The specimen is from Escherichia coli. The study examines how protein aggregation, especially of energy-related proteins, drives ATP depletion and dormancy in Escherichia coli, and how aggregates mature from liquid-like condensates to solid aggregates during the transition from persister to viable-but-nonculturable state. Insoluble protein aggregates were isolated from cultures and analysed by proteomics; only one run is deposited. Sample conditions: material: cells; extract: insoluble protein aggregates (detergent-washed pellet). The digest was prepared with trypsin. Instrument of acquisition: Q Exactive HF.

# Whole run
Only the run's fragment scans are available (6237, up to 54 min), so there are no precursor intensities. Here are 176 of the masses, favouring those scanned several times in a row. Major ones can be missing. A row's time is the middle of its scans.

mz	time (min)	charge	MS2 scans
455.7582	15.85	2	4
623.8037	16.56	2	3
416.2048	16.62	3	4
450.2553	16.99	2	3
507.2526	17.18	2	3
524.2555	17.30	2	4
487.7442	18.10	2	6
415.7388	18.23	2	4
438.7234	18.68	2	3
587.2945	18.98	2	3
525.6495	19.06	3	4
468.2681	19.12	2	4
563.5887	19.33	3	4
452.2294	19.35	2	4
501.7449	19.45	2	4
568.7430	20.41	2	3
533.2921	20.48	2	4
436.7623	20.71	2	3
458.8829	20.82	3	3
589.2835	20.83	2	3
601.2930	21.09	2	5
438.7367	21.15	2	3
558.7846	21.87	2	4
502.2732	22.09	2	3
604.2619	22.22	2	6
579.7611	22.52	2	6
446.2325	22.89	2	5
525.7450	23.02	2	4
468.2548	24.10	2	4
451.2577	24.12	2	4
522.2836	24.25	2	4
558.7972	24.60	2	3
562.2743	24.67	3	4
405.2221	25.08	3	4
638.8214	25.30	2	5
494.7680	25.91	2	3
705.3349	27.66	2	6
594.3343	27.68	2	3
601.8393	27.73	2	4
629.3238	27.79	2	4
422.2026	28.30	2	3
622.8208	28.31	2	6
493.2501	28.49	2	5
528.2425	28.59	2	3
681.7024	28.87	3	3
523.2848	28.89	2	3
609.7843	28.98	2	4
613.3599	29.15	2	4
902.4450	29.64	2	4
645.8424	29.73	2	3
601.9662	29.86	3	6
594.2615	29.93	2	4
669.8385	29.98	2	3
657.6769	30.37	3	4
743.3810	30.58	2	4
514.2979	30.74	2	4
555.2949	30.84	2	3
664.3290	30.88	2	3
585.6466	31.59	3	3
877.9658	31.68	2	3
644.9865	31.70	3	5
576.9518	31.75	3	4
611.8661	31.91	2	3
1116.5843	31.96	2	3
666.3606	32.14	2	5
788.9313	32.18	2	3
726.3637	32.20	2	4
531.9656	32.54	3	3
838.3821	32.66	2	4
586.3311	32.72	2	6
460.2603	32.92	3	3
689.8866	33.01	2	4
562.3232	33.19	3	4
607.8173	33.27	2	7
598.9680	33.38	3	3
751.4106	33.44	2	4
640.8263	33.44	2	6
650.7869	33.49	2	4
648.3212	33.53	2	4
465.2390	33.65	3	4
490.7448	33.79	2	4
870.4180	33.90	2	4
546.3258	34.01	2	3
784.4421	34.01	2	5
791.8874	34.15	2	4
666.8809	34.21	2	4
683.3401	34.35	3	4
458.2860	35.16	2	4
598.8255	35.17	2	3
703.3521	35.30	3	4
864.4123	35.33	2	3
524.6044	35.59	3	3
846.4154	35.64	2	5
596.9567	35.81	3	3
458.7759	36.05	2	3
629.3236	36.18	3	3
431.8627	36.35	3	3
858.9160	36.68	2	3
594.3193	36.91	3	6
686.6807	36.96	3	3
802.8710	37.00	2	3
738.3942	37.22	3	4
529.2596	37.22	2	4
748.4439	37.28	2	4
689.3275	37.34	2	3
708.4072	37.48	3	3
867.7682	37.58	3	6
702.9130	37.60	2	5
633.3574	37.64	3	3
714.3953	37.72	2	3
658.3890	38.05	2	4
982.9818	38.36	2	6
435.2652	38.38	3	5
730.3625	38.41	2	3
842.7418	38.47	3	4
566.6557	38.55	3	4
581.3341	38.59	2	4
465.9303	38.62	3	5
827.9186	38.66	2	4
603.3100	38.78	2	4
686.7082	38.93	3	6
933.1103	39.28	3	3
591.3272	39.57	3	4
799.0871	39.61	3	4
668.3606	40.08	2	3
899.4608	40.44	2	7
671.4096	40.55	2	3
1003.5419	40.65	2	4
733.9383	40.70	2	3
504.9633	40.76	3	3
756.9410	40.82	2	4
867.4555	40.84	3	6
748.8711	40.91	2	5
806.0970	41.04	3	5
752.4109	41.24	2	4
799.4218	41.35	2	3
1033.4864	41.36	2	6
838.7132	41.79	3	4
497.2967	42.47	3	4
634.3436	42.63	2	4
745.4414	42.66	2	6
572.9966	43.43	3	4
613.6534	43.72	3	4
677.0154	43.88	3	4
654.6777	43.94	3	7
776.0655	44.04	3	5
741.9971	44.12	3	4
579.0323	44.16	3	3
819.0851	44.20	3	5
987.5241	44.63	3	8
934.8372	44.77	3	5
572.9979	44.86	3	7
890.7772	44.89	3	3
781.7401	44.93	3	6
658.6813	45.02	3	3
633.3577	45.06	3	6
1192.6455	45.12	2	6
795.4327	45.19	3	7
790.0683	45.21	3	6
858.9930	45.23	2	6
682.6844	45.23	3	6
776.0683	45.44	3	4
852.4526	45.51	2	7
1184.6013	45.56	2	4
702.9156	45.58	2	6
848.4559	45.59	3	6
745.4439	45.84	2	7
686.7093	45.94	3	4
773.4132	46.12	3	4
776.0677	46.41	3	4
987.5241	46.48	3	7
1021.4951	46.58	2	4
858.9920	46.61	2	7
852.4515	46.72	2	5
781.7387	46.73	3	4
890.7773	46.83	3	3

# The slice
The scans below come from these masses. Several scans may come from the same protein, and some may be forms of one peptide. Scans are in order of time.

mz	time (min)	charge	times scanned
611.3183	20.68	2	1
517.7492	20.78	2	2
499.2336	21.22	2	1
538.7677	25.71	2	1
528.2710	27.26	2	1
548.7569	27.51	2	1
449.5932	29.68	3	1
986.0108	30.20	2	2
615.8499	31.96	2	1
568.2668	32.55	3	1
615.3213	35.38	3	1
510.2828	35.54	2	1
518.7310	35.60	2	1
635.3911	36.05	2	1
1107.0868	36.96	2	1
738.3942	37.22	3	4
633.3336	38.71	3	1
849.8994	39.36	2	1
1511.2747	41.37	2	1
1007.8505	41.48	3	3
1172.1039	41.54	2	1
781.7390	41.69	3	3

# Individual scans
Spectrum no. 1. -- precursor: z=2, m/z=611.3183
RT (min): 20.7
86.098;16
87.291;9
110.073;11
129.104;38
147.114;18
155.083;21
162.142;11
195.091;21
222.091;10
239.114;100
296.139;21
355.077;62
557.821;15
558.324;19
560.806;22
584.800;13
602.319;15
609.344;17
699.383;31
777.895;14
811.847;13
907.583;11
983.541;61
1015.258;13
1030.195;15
Fragment assignments: L/I immonium = 86.098 | H immonium = 110.073 | y1-H2O = 129.104 | y1 = 147.114 | int. HG = 195.091 | b2 = 239.114 | b3 = 296.139 | y10 2+ = 560.806 | y5 = 602.319 | y6 = 699.383 | y9 = 983.541
Possible identities:
- THGLNPNNLNK: 99%

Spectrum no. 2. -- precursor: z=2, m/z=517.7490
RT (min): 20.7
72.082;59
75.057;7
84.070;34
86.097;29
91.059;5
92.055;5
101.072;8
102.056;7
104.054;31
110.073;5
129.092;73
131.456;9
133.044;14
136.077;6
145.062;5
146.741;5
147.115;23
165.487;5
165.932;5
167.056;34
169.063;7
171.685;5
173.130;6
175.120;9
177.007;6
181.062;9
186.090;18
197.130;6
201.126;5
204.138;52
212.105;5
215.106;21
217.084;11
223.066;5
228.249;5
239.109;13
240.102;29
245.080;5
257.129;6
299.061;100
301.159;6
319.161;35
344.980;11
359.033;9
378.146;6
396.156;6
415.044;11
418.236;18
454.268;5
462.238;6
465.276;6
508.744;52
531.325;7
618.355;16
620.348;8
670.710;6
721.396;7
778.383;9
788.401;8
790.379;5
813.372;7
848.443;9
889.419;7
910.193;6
Fragment assignments: V immonium = 72.082 | L/I immonium = 86.097 | a1 = 101.072 | C(cam) immonium = 133.044 | y1 = 147.115 | y2 = 204.138 | b2-NH3 = 240.102 | b2 = 257.129 | y3-H2O = 301.159 | y4 = 418.236 | y5 = 531.325 | y6 = 618.355 | y7 = 778.383 | b7-H2O = 813.372 | y8-NH3 = 889.419
Possible identities:
- QQC[Carbamidomethyl]SLVDGK: 99%

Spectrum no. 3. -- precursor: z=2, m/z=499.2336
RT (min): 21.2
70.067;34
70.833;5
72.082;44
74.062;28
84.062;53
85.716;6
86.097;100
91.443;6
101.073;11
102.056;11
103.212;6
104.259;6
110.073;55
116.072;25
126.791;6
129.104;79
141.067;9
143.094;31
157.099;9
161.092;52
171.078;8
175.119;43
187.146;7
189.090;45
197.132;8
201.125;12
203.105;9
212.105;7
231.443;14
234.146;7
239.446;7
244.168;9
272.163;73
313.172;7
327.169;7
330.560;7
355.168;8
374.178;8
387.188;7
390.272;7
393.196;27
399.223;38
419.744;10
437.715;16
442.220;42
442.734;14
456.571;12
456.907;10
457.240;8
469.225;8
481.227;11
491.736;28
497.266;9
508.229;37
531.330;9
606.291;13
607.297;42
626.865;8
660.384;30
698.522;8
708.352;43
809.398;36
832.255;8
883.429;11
Fragment assignments: V immonium = 72.082 | T immonium = 74.062 | a2 = 161.092 | b2-H2O = 171.078 | y1 = 175.119 | b2 = 189.090 | y3 = 393.196 | y4 = 508.229 | y5 = 607.297 | y6 = 708.352 | y7 = 809.398
Possible identities:
- STTTVDMSR: 95%

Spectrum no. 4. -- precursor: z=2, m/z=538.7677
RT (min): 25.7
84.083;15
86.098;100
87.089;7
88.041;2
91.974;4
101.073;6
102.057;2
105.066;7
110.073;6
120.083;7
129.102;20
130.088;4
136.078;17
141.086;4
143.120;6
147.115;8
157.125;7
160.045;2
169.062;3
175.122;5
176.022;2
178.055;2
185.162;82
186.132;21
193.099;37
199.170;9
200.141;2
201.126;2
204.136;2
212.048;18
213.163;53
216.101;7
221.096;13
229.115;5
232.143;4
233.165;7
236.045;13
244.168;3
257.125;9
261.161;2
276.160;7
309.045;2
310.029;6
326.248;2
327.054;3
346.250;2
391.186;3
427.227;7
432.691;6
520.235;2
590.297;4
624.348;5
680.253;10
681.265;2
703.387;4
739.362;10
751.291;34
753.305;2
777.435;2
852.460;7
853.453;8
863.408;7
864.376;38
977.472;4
Fragment assignments: L/I immonium = 86.098 | D immonium = 88.041 | E immonium = 102.057 | y1-NH3 = 130.088 | y1 = 147.115 | a2 = 185.162 | b2 = 213.163 | y2 = 276.160 | b3 = 326.248 | y3 = 391.186 | y7 2+ = 432.691 | y4 = 520.235 | y5 = 680.253 | y6 = 751.291 | y7 = 864.376 | y8 = 977.472
Possible identities:
- VLIAC[Carbamidomethyl]EDEK: 99%

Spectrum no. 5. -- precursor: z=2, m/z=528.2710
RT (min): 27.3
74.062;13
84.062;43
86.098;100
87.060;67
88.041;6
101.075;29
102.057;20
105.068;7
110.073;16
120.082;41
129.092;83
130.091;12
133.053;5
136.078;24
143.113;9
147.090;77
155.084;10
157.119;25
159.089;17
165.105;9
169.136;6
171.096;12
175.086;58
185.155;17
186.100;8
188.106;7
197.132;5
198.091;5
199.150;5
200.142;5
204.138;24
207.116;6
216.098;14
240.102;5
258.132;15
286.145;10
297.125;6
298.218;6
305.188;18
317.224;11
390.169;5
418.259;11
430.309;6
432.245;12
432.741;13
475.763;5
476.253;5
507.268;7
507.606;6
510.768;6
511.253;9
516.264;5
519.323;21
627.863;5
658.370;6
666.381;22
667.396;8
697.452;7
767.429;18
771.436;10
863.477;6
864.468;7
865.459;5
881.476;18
Fragment assignments: L/I immonium = 86.098 | F immonium = 120.082 | y3 = 305.188 | b4 = 390.169 | y4 = 418.259 | y5 = 519.323 | y6 = 666.381 | y7 = 767.429 | y8-H2O = 863.477 | y8 = 881.476
Possible identities:
- SSNTFTLGTK: 99%

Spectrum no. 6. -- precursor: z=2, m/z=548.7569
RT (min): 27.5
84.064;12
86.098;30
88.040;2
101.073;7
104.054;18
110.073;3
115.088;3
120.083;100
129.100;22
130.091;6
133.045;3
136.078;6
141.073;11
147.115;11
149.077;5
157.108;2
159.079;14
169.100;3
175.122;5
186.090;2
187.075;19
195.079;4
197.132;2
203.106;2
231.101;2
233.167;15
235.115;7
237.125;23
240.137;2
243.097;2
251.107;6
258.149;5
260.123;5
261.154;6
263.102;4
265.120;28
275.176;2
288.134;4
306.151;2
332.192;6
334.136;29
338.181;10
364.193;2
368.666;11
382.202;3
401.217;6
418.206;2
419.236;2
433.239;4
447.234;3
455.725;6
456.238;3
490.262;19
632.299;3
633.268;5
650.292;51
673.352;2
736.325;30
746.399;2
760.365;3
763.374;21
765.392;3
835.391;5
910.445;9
Fragment assignments: L/I immonium = 86.098 | D immonium = 88.040 | F immonium = 120.083 | y1-H2O = 129.100 | y1 = 147.115 | a2 = 159.079 | b2 = 187.075 | y5-NH3 2+ = 237.125 | int. DF = 263.102 | y3 = 332.192 | b3 = 334.136 | y4 = 433.239 | y8 2+ = 455.725 | y5 = 490.262 | y6-NH3 = 633.268 | y6 = 650.292 | y7 = 763.374 | y8 = 910.445
Possible identities:
- ADFLC[Carbamidomethyl]GTGQK: 99%

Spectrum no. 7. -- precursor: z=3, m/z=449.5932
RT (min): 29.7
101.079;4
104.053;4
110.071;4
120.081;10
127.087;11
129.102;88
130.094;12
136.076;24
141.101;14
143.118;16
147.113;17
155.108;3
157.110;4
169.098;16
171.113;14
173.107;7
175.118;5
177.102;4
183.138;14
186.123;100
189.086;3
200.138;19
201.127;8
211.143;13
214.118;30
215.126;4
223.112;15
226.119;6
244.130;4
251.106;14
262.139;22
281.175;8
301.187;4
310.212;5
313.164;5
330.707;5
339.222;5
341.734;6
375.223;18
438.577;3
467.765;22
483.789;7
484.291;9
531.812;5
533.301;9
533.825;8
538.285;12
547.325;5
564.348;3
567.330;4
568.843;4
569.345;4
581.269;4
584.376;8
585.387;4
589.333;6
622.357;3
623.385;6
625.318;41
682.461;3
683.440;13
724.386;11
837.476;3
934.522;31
Fragment assignments: y1-H2O = 129.102 | Y immonium = 136.076 | int. VA-CO = 143.118 | y1 = 147.113 | int. VA = 171.113 | a2 = 186.123 | int. AK = 200.138 | int. PL = 211.143 | b2 = 214.118 | y2-H2O = 244.130 | y2 = 262.139 | int. PLV = 310.212 | y5 2+ = 313.164 | y3 = 375.223 | y8 2+ = 467.765 | y9 2+ = 531.812 | y4 = 538.285 | y10 2+ = 567.330 | b6 = 623.385 | y5 = 625.318 | y6 = 724.386 | y7 = 837.476 | y8 = 934.522
Possible identities:
- NVAKPLVSYIDK: 99%

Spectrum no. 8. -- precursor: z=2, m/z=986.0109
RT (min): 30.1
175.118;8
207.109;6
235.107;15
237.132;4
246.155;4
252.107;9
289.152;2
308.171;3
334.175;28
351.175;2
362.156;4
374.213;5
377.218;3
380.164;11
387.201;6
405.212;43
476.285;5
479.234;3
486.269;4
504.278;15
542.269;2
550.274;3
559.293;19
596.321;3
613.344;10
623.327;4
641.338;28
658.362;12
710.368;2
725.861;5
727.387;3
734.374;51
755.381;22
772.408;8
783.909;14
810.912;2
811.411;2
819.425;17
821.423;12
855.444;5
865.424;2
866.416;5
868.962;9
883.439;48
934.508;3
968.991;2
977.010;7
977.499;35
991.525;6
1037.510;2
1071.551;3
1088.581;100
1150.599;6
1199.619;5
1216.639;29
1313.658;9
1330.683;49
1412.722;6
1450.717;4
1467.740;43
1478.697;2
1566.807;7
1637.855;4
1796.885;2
Fragment assignments: y1 = 175.118 | b2 = 235.107 | int. VH = 237.132 | y2 = 246.155 | int. HN = 252.107 | int. AVH = 308.171 | b3 = 334.175 | int. VHN = 351.175 | y3 = 374.213 | a4 = 377.218 | int. HNQ = 380.164 | b4-H2O = 387.201 | b4 = 405.212 | a5 = 476.285 | int. VHNQ = 479.234 | b5-H2O = 486.269 | b5 = 504.278 | y5-NH3 = 542.269 | y5 = 559.293 | a6 = 613.344 | b6-H2O = 623.327 | b6 = 641.338 | y6 = 658.362 | y13-NH3 2+ = 725.861 | a7 = 727.387 | y13 2+ = 734.374 | b7 = 755.381 | y14 2+ = 783.909 | y15-NH3 2+ = 810.912 | y15-NH3 2+ isotope = 811.411 | y15 2+ = 819.425 | y7 = 821.423 | a8 = 855.444 | b8-H2O = 865.424 | b8-NH3 = 866.416 | y16 2+ = 868.962 | b8 = 883.439 | y8 = 934.508 | prec-H2O 2+ = 977.010 | prec-NH3 2+ = 977.499 | y9 = 991.525 | b10 = 1037.510 | y10-NH3 = 1071.551 | y10 = 1088.581 | b11 = 1150.599 | y11-NH3 = 1199.619 | y11 = 1216.639 | b12 = 1313.658 | y12 = 1330.683 | b13 = 1412.722 | y13-NH3 = 1450.717 | y13 = 1467.740 | y14 = 1566.807 | y15 = 1637.855
Possible identities:
- SFVAVHNQPGLYVGQQAR: 99%

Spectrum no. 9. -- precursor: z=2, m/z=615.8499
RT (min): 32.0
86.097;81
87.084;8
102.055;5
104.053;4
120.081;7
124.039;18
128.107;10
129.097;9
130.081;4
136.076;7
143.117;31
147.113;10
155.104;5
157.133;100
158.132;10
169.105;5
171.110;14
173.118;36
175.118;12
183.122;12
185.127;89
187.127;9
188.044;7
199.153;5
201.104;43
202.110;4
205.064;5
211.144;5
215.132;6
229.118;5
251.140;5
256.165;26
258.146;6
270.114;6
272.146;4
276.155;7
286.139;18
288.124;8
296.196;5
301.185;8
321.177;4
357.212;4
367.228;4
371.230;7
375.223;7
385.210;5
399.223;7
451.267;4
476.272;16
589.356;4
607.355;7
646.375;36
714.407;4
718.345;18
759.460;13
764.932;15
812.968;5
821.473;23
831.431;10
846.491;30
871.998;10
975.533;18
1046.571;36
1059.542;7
Fragment assignments: L/I immonium = 86.097 | E immonium = 102.055 | y1 = 147.113 | a2 = 157.133 | b2 = 185.127 | int. VE = 229.118 | b3 = 256.165 | y2-H2O = 258.146 | y2 = 276.155 | y3-H2O = 357.212 | y7-H2O 2+ = 371.230 | y3 = 375.223 | b4 = 385.210 | y4 = 476.272 | y5 = 589.356 | y6 = 646.375 | y7 = 759.460 | y8 = 846.491 | y9 = 975.533 | y10 = 1046.571
Possible identities:
- ALAESIGITVEK: 99%

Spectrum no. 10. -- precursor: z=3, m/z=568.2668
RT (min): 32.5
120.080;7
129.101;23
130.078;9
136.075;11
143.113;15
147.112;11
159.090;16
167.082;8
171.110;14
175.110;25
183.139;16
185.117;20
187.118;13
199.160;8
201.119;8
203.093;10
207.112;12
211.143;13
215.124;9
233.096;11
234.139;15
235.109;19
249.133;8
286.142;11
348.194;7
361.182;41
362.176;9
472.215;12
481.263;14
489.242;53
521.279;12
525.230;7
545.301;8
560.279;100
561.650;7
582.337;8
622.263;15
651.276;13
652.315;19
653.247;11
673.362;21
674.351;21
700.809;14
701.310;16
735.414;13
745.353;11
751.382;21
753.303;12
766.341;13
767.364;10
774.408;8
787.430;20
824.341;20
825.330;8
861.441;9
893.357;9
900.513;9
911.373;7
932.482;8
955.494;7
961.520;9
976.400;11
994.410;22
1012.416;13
Fragment assignments: a2 = 233.096 | y3 = 361.182 | y4-NH3 = 472.215 | y4 = 489.242 | y5 = 560.279 | b5-H2O = 622.263 | y6 = 673.362 | b6-H2O = 753.303 | y7 = 774.408 | b7-H2O = 824.341 | y8 = 861.441 | b8-H2O = 911.373 | y9 = 932.482 | b9-H2O = 1012.416
Possible identities:
- EMLEHMASTLAQGER: 99%

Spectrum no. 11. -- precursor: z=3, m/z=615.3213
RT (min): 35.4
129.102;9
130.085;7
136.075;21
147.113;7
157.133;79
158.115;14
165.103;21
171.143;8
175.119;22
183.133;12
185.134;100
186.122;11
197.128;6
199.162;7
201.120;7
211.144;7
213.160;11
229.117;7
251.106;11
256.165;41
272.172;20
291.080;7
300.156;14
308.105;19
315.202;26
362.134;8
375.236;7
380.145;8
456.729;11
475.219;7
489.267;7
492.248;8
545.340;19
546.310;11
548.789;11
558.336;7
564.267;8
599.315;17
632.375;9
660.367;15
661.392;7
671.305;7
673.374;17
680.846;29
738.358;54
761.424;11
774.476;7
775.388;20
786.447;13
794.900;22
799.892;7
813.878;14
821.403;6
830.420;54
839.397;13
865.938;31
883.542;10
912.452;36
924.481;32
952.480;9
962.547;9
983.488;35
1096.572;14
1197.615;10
Fragment assignments: Y immonium = 136.075 | a2 = 157.133 | y1 = 175.119 | int. ID = 229.117 | b3 = 256.165 | int. AID = 300.156 | int. DYT-H2O = 362.134 | y3 = 375.236 | int. DYT = 380.145 | y8 2+ = 456.729 | y9 2+ = 492.248 | y5 = 545.340 | y10 2+ = 548.789 | y11 2+ = 599.315 | y6 = 660.367 | y12 2+ = 680.846 | y13 2+ = 738.358 | y7 = 775.388 | y14 2+ = 794.900 | y15 2+ = 830.420 | y16 2+ = 865.938 | y8 = 912.452 | y9 = 983.488 | y10 = 1096.572 | y11 = 1197.615
Possible identities:
- IAAIDYTLAHDDGISLR: 99%

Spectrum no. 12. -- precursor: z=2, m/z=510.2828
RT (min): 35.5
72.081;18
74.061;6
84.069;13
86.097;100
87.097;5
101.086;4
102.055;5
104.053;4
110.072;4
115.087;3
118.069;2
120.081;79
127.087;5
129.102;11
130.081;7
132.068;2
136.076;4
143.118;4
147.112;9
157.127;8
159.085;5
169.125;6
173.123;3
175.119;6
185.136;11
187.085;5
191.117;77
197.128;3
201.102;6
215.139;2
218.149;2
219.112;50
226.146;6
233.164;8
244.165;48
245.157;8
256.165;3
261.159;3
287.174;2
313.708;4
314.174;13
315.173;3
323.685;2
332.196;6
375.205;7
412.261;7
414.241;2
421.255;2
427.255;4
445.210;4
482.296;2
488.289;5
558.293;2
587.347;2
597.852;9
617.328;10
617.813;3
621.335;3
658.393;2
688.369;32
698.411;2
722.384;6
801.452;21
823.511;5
Fragment assignments: L/I immonium = 86.097 | E immonium = 102.055 | M immonium = 104.053 | F immonium = 120.081 | y1-H2O = 129.102 | y1 = 147.112 | a2 = 191.117 | b2-H2O = 201.102 | b2 = 219.112 | int. FI-CO = 233.164 | y2 = 244.165 | int. FI = 261.159 | b3 = 332.196 | y3 = 375.205 | int. IAEL = 427.255 | int. AELM = 445.210 | y4 = 488.289 | y5 = 617.328 | y6 = 688.369 | y7 = 801.452
Possible identities:
- AFIAELMPK: 99%

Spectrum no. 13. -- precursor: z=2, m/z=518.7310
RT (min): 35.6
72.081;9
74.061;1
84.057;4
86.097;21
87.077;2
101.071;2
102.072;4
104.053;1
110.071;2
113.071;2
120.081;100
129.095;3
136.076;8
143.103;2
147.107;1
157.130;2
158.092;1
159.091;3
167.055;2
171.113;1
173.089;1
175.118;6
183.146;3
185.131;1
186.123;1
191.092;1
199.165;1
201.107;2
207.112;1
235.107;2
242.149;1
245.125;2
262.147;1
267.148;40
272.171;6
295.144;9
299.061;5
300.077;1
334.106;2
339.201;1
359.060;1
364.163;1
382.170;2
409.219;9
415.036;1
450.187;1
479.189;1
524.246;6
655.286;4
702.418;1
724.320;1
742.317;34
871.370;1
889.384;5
Fragment assignments: M immonium = 104.053 | F immonium = 120.081 | y1-NH3 = 158.092 | y1 = 175.118 | int. FS-CO = 207.112 | int. FS = 235.107 | y2-NH3 = 245.125 | a2 = 267.148 | b2 = 295.144 | int. SMD = 334.106 | b3-H2O = 364.163 | y3 = 409.219 | y4 = 524.246 | y5 = 655.286 | y6 = 742.317 | y7-H2O = 871.370 | y7 = 889.384
Possible identities:
- FFSMDFSR: 99%

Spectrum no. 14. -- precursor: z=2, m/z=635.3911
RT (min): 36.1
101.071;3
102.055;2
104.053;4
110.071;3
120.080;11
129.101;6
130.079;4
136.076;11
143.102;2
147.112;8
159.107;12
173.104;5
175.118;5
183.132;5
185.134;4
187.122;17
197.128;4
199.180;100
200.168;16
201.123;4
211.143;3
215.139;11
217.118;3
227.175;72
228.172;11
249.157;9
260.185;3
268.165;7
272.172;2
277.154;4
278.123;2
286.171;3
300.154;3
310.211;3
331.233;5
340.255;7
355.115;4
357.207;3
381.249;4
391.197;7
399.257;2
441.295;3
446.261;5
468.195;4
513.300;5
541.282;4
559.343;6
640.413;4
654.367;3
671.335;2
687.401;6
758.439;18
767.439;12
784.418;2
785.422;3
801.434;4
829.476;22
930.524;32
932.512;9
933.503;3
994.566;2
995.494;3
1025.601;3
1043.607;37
Fragment assignments: Q immonium = 101.071 | y1-H2O = 129.101 | y1 = 147.112 | int. LT-H2O = 197.128 | a2 = 199.180 | int. LT = 215.139 | b2 = 227.175 | int. LDA = 300.154 | y3 = 331.233 | b3 = 340.255 | int. ILTA = 399.257 | y4 = 446.261 | y10-H2O 2+ = 513.300 | y5 = 559.343 | y6 = 687.401 | y7 = 758.439 | y8 = 829.476 | y9 = 930.524 | y10-H2O = 1025.601 | y10 = 1043.607
Possible identities:
- LILTAAQLDALK: 99%

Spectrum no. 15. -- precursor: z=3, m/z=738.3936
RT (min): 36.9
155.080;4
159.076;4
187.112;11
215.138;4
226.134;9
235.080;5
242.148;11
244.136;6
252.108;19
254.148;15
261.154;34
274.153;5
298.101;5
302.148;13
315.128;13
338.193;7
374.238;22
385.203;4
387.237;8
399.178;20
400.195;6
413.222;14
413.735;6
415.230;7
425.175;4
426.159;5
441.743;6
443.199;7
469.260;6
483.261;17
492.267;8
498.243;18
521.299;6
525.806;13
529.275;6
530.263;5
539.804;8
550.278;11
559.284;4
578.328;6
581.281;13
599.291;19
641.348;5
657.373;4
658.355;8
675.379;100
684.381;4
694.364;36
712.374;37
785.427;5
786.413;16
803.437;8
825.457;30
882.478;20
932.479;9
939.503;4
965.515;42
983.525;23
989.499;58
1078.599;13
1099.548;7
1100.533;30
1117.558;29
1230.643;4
Fragment assignments: int. PG = 155.080 | int. GT = 159.076 | int. TI = 215.138 | b2-NH3 = 235.080 | int. IQ = 242.148 | b2 = 252.108 | y2 = 261.154 | int. PGF = 302.148 | int. QGE = 315.128 | y6 2+ = 338.193 | y3 = 374.238 | b3 = 399.178 | int. PGFI = 415.230 | b8 2+ = 441.743 | b9-H2O 2+ = 483.261 | b9 2+ = 492.267 | b4 = 498.243 | int. PGFIN = 529.275 | b10-H2O 2+ = 539.804 | y10-H2O 2+ = 550.278 | y10 2+ = 559.284 | y5 = 578.328 | b5-H2O = 581.281 | b5 = 599.291 | b12 2+ = 641.348 | y6-NH3 = 658.355 | y6 = 675.379 | a6 = 684.381 | b6-H2O = 694.364 | b6 = 712.374 | y7-NH3 = 786.413 | y7 = 803.437 | b7 = 825.457 | b8 = 882.478 | y8 = 932.479 | b9-H2O = 965.515 | b9 = 983.525 | y9 = 989.499 | b10-H2O = 1078.599 | y10-H2O = 1099.548 | y10-NH3 = 1100.533 | y10 = 1117.558 | y11 = 1230.643
Possible identities:
- NHFVTILGTIQGEQPGFINK: 99%

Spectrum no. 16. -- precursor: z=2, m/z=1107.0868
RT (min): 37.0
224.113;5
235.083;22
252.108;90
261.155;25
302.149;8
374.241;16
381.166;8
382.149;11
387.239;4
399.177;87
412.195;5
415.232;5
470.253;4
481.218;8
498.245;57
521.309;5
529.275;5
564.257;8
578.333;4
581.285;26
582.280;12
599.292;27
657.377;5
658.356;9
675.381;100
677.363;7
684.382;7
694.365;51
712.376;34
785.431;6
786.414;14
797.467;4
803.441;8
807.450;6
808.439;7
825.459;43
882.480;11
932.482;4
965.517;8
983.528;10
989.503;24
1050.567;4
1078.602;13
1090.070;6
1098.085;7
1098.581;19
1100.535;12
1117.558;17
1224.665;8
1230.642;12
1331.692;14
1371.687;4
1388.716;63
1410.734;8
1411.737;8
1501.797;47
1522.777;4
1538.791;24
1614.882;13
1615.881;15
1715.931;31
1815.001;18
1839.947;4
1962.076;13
The same neutral mass as scan 15, in a different charge state and at about the same time. Recurring here: scan 15's y3, y5, y6, y7, y8, y9, y10 and y11.
Fragment assignments: a2 = 224.113 | b2-NH3 = 235.083 | b2 = 252.108 | y2 = 261.155 | int. PGF = 302.149 | y3 = 374.241 | b3-H2O = 381.166 | b3-NH3 = 382.149 | b3 = 399.177 | int. PGFI = 415.232 | a4 = 470.253 | b4-NH3 = 481.218 | b4 = 498.245 | y4 = 521.309 | int. PGFIN = 529.275 | y5 = 578.333 | b5-H2O = 581.285 | b5 = 599.292 | y6-NH3 = 658.356 | y6 = 675.381 | a6 = 684.382 | b6-H2O = 694.365 | b6 = 712.376 | y7-NH3 = 786.414 | a7 = 797.467 | y7 = 803.441 | b7-H2O = 807.450 | b7-NH3 = 808.439 | b7 = 825.459 | b8 = 882.480 | y8 = 932.482 | b9-H2O = 965.517 | b9 = 983.528 | y9 = 989.503 | b10-H2O = 1078.602 | prec-H2O 2+ = 1098.085 | prec-NH3 2+ = 1098.581 | y10-NH3 = 1100.535 | y10 = 1117.558 | b11 = 1224.665 | y11 = 1230.642 | y12 = 1331.692 | y13-NH3 = 1371.687 | y13 = 1388.716 | b13 = 1410.734 | b13 isotope = 1411.737 | y14 = 1501.797 | b14 = 1538.791 | y15 = 1614.882 | y15 isotope = 1615.881 | y16 = 1715.931 | y17 = 1815.001 | b17 = 1839.947 | y18 = 1962.076
Possible identities:
- NHFVTILGTIQGEQPGFINK: 99%

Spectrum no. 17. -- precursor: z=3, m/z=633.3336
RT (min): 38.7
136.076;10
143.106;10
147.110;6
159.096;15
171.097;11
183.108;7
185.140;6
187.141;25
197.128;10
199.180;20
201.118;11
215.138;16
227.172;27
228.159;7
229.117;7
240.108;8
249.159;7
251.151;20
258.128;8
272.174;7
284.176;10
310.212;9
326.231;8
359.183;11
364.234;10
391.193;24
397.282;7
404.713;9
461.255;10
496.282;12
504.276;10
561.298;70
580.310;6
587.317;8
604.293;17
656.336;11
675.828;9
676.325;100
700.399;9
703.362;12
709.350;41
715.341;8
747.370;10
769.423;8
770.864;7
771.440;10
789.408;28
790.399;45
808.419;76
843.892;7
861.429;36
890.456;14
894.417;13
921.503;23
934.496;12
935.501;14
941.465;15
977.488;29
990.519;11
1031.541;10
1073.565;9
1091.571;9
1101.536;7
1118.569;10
Fragment assignments: int. TL-H2O = 197.128 | int. TL = 215.138 | int. EV = 229.117 | b2 = 251.151 | b3 = 364.234 | y3 = 391.193 | b7 2+ = 404.713 | b8 2+ = 461.255 | y4 = 504.276 | y5 = 561.298 | b5 = 580.310 | y6 = 676.325 | b6 = 709.350 | y7 = 789.408 | b7 = 808.419 | y8 = 890.456 | b8 = 921.503 | y9 = 977.488 | b9-H2O = 990.519 | b10-H2O = 1091.571
Possible identities:
- LHLSEEVLSTLDGISRE: 99%
Further peaks fit a co-eluting peptide: ILVAVGNISGIASVDDQVK (3+), giving b4 = 397.282 | y5 = 604.293 | y6 = 703.362 | y8 = 861.429 | y10 = 1031.541 | y11 = 1118.569

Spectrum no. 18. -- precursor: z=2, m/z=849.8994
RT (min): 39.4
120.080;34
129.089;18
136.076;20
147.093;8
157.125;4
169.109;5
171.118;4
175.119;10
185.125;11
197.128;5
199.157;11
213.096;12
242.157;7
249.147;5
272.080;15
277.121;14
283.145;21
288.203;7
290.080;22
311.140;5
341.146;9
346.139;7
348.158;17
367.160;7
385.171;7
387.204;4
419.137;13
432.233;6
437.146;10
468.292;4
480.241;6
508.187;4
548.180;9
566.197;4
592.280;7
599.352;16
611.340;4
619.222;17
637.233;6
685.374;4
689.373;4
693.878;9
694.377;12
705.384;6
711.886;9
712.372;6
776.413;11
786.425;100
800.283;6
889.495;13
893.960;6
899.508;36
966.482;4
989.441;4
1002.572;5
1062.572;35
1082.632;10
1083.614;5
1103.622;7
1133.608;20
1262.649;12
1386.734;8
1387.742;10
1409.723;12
Fragment assignments: F immonium = 120.080 | Y immonium = 136.076 | y1 = 175.119 | b2 = 290.080 | b3-H2O = 419.137 | y3 = 432.233 | b3 = 437.146 | int. C[Carbamidomethyl]FEA = 508.187 | b4-H2O = 548.180 | b5-H2O = 619.222 | b5 = 637.233 | y6 = 689.373 | y7 = 786.425 | b6 = 800.283 | y8 = 899.508 | y9 = 1062.572 | y10 = 1133.608 | y11 = 1262.649 | y12 = 1409.723
Possible identities:
- EC[Carbamidomethyl]FEAYLPASVAWR: 99%

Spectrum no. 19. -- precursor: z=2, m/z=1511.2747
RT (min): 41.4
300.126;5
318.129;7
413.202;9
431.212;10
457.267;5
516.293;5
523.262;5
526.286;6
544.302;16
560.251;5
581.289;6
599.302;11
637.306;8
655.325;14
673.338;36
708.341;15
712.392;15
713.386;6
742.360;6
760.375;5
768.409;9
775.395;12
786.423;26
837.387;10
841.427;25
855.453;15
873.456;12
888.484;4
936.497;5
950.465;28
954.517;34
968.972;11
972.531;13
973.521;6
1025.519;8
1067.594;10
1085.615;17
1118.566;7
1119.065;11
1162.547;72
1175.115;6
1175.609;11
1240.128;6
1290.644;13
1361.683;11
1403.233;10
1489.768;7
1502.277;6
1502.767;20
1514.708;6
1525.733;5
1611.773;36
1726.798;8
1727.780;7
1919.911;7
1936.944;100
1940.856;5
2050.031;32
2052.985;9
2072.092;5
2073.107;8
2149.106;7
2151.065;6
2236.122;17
Fragment assignments: b3 = 318.129 | b4-H2O = 413.202 | b4 = 431.212 | int. TLLE = 457.267 | y4 = 523.262 | b5-H2O = 526.286 | b5 = 544.302 | y5 = 637.306 | b6-H2O = 655.325 | b6 = 673.338 | y6 = 708.341 | b7-H2O = 768.409 | b7 = 786.423 | y7 = 837.387 | b8-H2O = 855.453 | b8 = 873.456 | y8 = 950.465 | b9-H2O = 954.517 | y17 2+ = 968.972 | b9 = 972.531 | y18 2+ = 1025.519 | b10-H2O = 1067.594 | b10 = 1085.615 | y20 2+ = 1118.566 | y20 2+ isotope = 1119.065 | y10 = 1162.547 | y21 2+ = 1175.115 | y21 2+ isotope = 1175.609 | y11 = 1290.644 | y12 = 1361.683 | y25 2+ = 1403.233 | prec-H2O 2+ = 1502.277 | prec-NH3 2+ = 1502.767 | y14 = 1611.773 | y15 = 1726.798 | y17-NH3 = 1919.911 | y17 = 1936.944 | y18 = 2050.031 | b19 = 2072.092 | b19 isotope = 2073.107 | y19 = 2149.106 | y20 = 2236.122
Possible identities:
- TDTLLEISVLPLDSYAKPDIEANYQGR: 99%

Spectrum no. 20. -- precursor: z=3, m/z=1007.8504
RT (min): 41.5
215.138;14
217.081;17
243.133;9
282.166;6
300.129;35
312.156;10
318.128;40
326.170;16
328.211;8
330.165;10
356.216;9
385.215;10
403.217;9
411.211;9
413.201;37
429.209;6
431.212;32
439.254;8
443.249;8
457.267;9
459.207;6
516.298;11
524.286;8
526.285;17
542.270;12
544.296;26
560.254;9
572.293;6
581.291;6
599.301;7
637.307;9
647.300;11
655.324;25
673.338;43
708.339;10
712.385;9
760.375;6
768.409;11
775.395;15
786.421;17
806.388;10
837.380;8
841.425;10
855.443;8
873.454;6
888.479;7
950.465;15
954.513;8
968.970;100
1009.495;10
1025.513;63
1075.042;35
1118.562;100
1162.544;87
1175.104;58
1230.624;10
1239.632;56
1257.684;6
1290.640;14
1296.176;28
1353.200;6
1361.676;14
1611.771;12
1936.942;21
The same neutral mass as scan 19, at another charge and at about the same time. The peaks in common include scan 19's y11, y12, y14, y17, y17 2+, y18 2+, y20 2+ and y21 2+.
Fragment assignments: int. TL = 215.138 | b2 = 217.081 | int. LE = 243.133 | int. DTL-H2O = 312.156 | b3 = 318.128 | int. PLD = 326.170 | int. DTL = 330.165 | int. LLE = 356.216 | a4 = 403.217 | b4-H2O = 413.201 | b4 = 431.212 | int. LPLD = 439.254 | int. DTLL = 443.249 | int. TLLE = 457.267 | a5 = 516.298 | b5-H2O = 526.285 | b5 = 544.296 | y5 = 637.307 | int. PLDSYA = 647.300 | b6-H2O = 655.324 | b6 = 673.338 | y6 = 708.339 | b7-H2O = 768.409 | b7 = 786.421 | y14 2+ = 806.388 | y7 = 837.380 | b8-H2O = 855.443 | b8 = 873.454 | y8 = 950.465 | b9-H2O = 954.513 | y17 2+ = 968.970 | y18 2+ = 1025.513 | y19 2+ = 1075.042 | y20 2+ = 1118.562 | y10 = 1162.544 | y21 2+ = 1175.104 | y22-H2O 2+ = 1230.624 | y22 2+ = 1239.632 | y11 = 1290.640 | y23 2+ = 1296.176 | y12 = 1361.676 | y14 = 1611.771 | y17 = 1936.942
Possible identities:
- TDTLLEISVLPLDSYAKPDIEANYQGR: 99%

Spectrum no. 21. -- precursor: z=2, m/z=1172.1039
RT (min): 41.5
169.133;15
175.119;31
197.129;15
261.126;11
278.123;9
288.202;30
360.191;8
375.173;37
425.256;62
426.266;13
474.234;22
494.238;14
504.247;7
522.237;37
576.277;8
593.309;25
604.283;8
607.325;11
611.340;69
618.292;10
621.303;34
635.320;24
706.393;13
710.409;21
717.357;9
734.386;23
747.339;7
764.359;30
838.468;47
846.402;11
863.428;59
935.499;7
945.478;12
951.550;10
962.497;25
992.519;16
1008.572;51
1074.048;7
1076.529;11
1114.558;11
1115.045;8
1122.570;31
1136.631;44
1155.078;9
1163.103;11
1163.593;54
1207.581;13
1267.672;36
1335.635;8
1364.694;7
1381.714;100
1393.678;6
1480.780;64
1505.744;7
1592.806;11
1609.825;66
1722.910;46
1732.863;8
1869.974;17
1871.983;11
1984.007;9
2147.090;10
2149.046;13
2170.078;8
Fragment assignments: a2 = 169.133 | y1 = 175.119 | b2 = 197.129 | y2 = 288.202 | b3 = 360.191 | b4 = 474.234 | int. NFLE = 504.247 | int. PYNF = 522.237 | a5 = 593.309 | y4 = 611.340 | b5 = 621.303 | int. PYNFL = 635.320 | a6 = 706.393 | y5 = 710.409 | b6-NH3 = 717.357 | b6 = 734.386 | int. PYNFLE = 764.359 | y6 = 838.468 | b7-NH3 = 846.402 | b7 = 863.428 | y15 2+ = 935.499 | b8-NH3 = 945.478 | y7 = 951.550 | b8 = 962.497 | y16 2+ = 992.519 | y8 = 1008.572 | y17 2+ = 1074.048 | y18 2+ = 1122.570 | y9 = 1136.631 | prec-H2O 2+ = 1163.103 | prec-NH3 2+ = 1163.593 | b10 = 1207.581 | y10 = 1267.672 | b11 = 1335.635 | y11-NH3 = 1364.694 | y11 = 1381.714 | y12 = 1480.780 | b13 = 1505.744 | y13-NH3 = 1592.806 | y13 = 1609.825 | y14 = 1722.910 | b15 = 1732.863 | y15 = 1869.974 | y16 = 1984.007 | y17 = 2147.090
Possible identities:
- VPYNFLEVNMQGIQVWHLR: 99%

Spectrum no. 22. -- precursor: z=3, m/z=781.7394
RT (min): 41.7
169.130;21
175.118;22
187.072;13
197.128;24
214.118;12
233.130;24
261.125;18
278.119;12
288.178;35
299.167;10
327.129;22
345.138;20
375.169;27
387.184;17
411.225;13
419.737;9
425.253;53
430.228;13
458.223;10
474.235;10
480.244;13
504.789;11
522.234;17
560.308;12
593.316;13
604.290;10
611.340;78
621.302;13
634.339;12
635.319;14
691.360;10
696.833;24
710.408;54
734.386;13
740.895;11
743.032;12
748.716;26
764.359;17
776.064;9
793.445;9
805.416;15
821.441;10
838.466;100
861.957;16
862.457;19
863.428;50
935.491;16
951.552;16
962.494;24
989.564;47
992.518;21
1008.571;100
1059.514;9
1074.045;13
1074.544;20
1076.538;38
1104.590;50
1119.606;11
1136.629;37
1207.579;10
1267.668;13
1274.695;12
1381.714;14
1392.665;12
The same neutral mass as scan 21, at another charge and at about the same time. Recurring here: that scan's y7, y8, y9, y10, y11, y15 2+, y16 2+ and y17 2+.
Fragment assignments: y1 = 175.118 | b2 = 197.128 | int. VN = 214.118 | int. PY-CO = 233.130 | int. PY = 261.125 | y6-NH3 2+ = 411.225 | y6 2+ = 419.737 | b4 = 474.235 | y8 2+ = 504.789 | int. PYNF = 522.234 | y9-NH3 2+ = 560.308 | y4 = 611.340 | b5 = 621.302 | y10 2+ = 634.339 | int. PYNFL = 635.319 | y11 2+ = 691.360 | y5 = 710.408 | b6 = 734.386 | y12 2+ = 740.895 | y18 3+ = 748.716 | int. PYNFLE = 764.359 | prec-NH3 3+ = 776.064 | y13 2+ = 805.416 | y6-NH3 = 821.441 | y6 = 838.466 | y14 2+ = 861.957 | y14 2+ isotope = 862.457 | b7 = 863.428 | y15 2+ = 935.491 | y7 = 951.552 | b8 = 962.494 | y16 2+ = 992.518 | y8 = 1008.571 | b9-NH3 = 1059.514 | y17 2+ = 1074.045 | y17 2+ isotope = 1074.544 | b9 = 1076.538 | y9-NH3 = 1119.606 | y9 = 1136.629 | b10 = 1207.579 | y10 = 1267.668 | y11 = 1381.714 | b12 = 1392.665
Possible identities:
- VPYNFLEVNMQGIQVWHLR: 95%
- PVYNFLEVNMQGIQVWHLR: 5%
These differ by one swap of neighbours.
Further peaks fit a co-eluting peptide: DATGIDPVSLIAFDK (2+), giving b2 = 187.072 | b4 = 345.138 | b5 = 458.223 | y4 = 480.244 | y7 = 793.445 | y9 = 989.564 | y10 = 1104.590 | y12 = 1274.695

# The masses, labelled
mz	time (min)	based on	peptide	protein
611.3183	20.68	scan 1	THGLNPNNLNK	ppsR
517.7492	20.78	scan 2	QQC[Carbamidomethyl]SLVDGK	agp
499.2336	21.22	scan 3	STTTVDMSR	rlmL
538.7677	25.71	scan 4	VLIAC[Carbamidomethyl]EDEK	holC
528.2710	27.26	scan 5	SSNTFTLGTK	pdxI
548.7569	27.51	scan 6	ADFLC[Carbamidomethyl]GTGQK	astA
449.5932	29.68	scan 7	NVAKPLVSYIDK	agp
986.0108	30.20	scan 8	SFVAVHNQPGLYVGQQAR	slp
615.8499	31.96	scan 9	ALAESIGITVEK	lysU
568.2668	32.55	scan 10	EMLEHMASTLAQGER	ihfB
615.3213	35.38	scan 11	IAAIDYTLAHDDGISLR	ppsR
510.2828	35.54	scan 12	AFIAELMPK	astA
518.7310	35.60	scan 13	FFSMDFSR	astA
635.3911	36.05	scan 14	LILTAAQLDALK	astA
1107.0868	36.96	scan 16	NHFVTILGTIQGEQPGFINK	slp
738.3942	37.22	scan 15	NHFVTILGTIQGEQPGFINK	slp
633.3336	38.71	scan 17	LHLSEEVLSTLDGISRE	pdxI
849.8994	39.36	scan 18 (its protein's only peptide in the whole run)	EC[Carbamidomethyl]FEAYLPASVAWR	asnB (rests on one peptide)
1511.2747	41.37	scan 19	TDTLLEISVLPLDSYAKPDIEANYQGR	slp
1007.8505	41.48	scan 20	TDTLLEISVLPLDSYAKPDIEANYQGR	slp
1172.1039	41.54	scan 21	VPYNFLEVNMQGIQVWHLR	slp
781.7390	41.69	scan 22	VPYNFLEVNMQGIQVWHLR	slp

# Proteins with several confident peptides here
- Scans 1 and 11: 2 peptides of Phosphoenolpyruvate synthase regulatory protein (ppsR, P0A8A6). These scans cover residues 115-125 and 130-146 of its 277 residues.
- Scans 2 and 7: 2 peptides of Glucose-1-phosphatase (agp, P19926). These scans cover residues 200-208 and 282-293 of its 413 residues.
- Scans 5 and 17: 2 peptides of Pyridoxine 4-dehydrogenase (pdxI, P25906). These scans cover residues 2-11 and 270-286 of its 286 residues.
- Scans 6, 12, 13 and 14: 4 peptides of Arginine N-succinyltransferase (astA, P0AE38). These scans cover residues 183-209 and 314-325 of its 344 residues.
- Scans 8, 15, 16, 19, 20, 21 and 22: 4 peptides of Outer membrane protein Slp (slp, P37194). These scans cover residues 37-54, 67-93 and 109-147 of its 188 residues.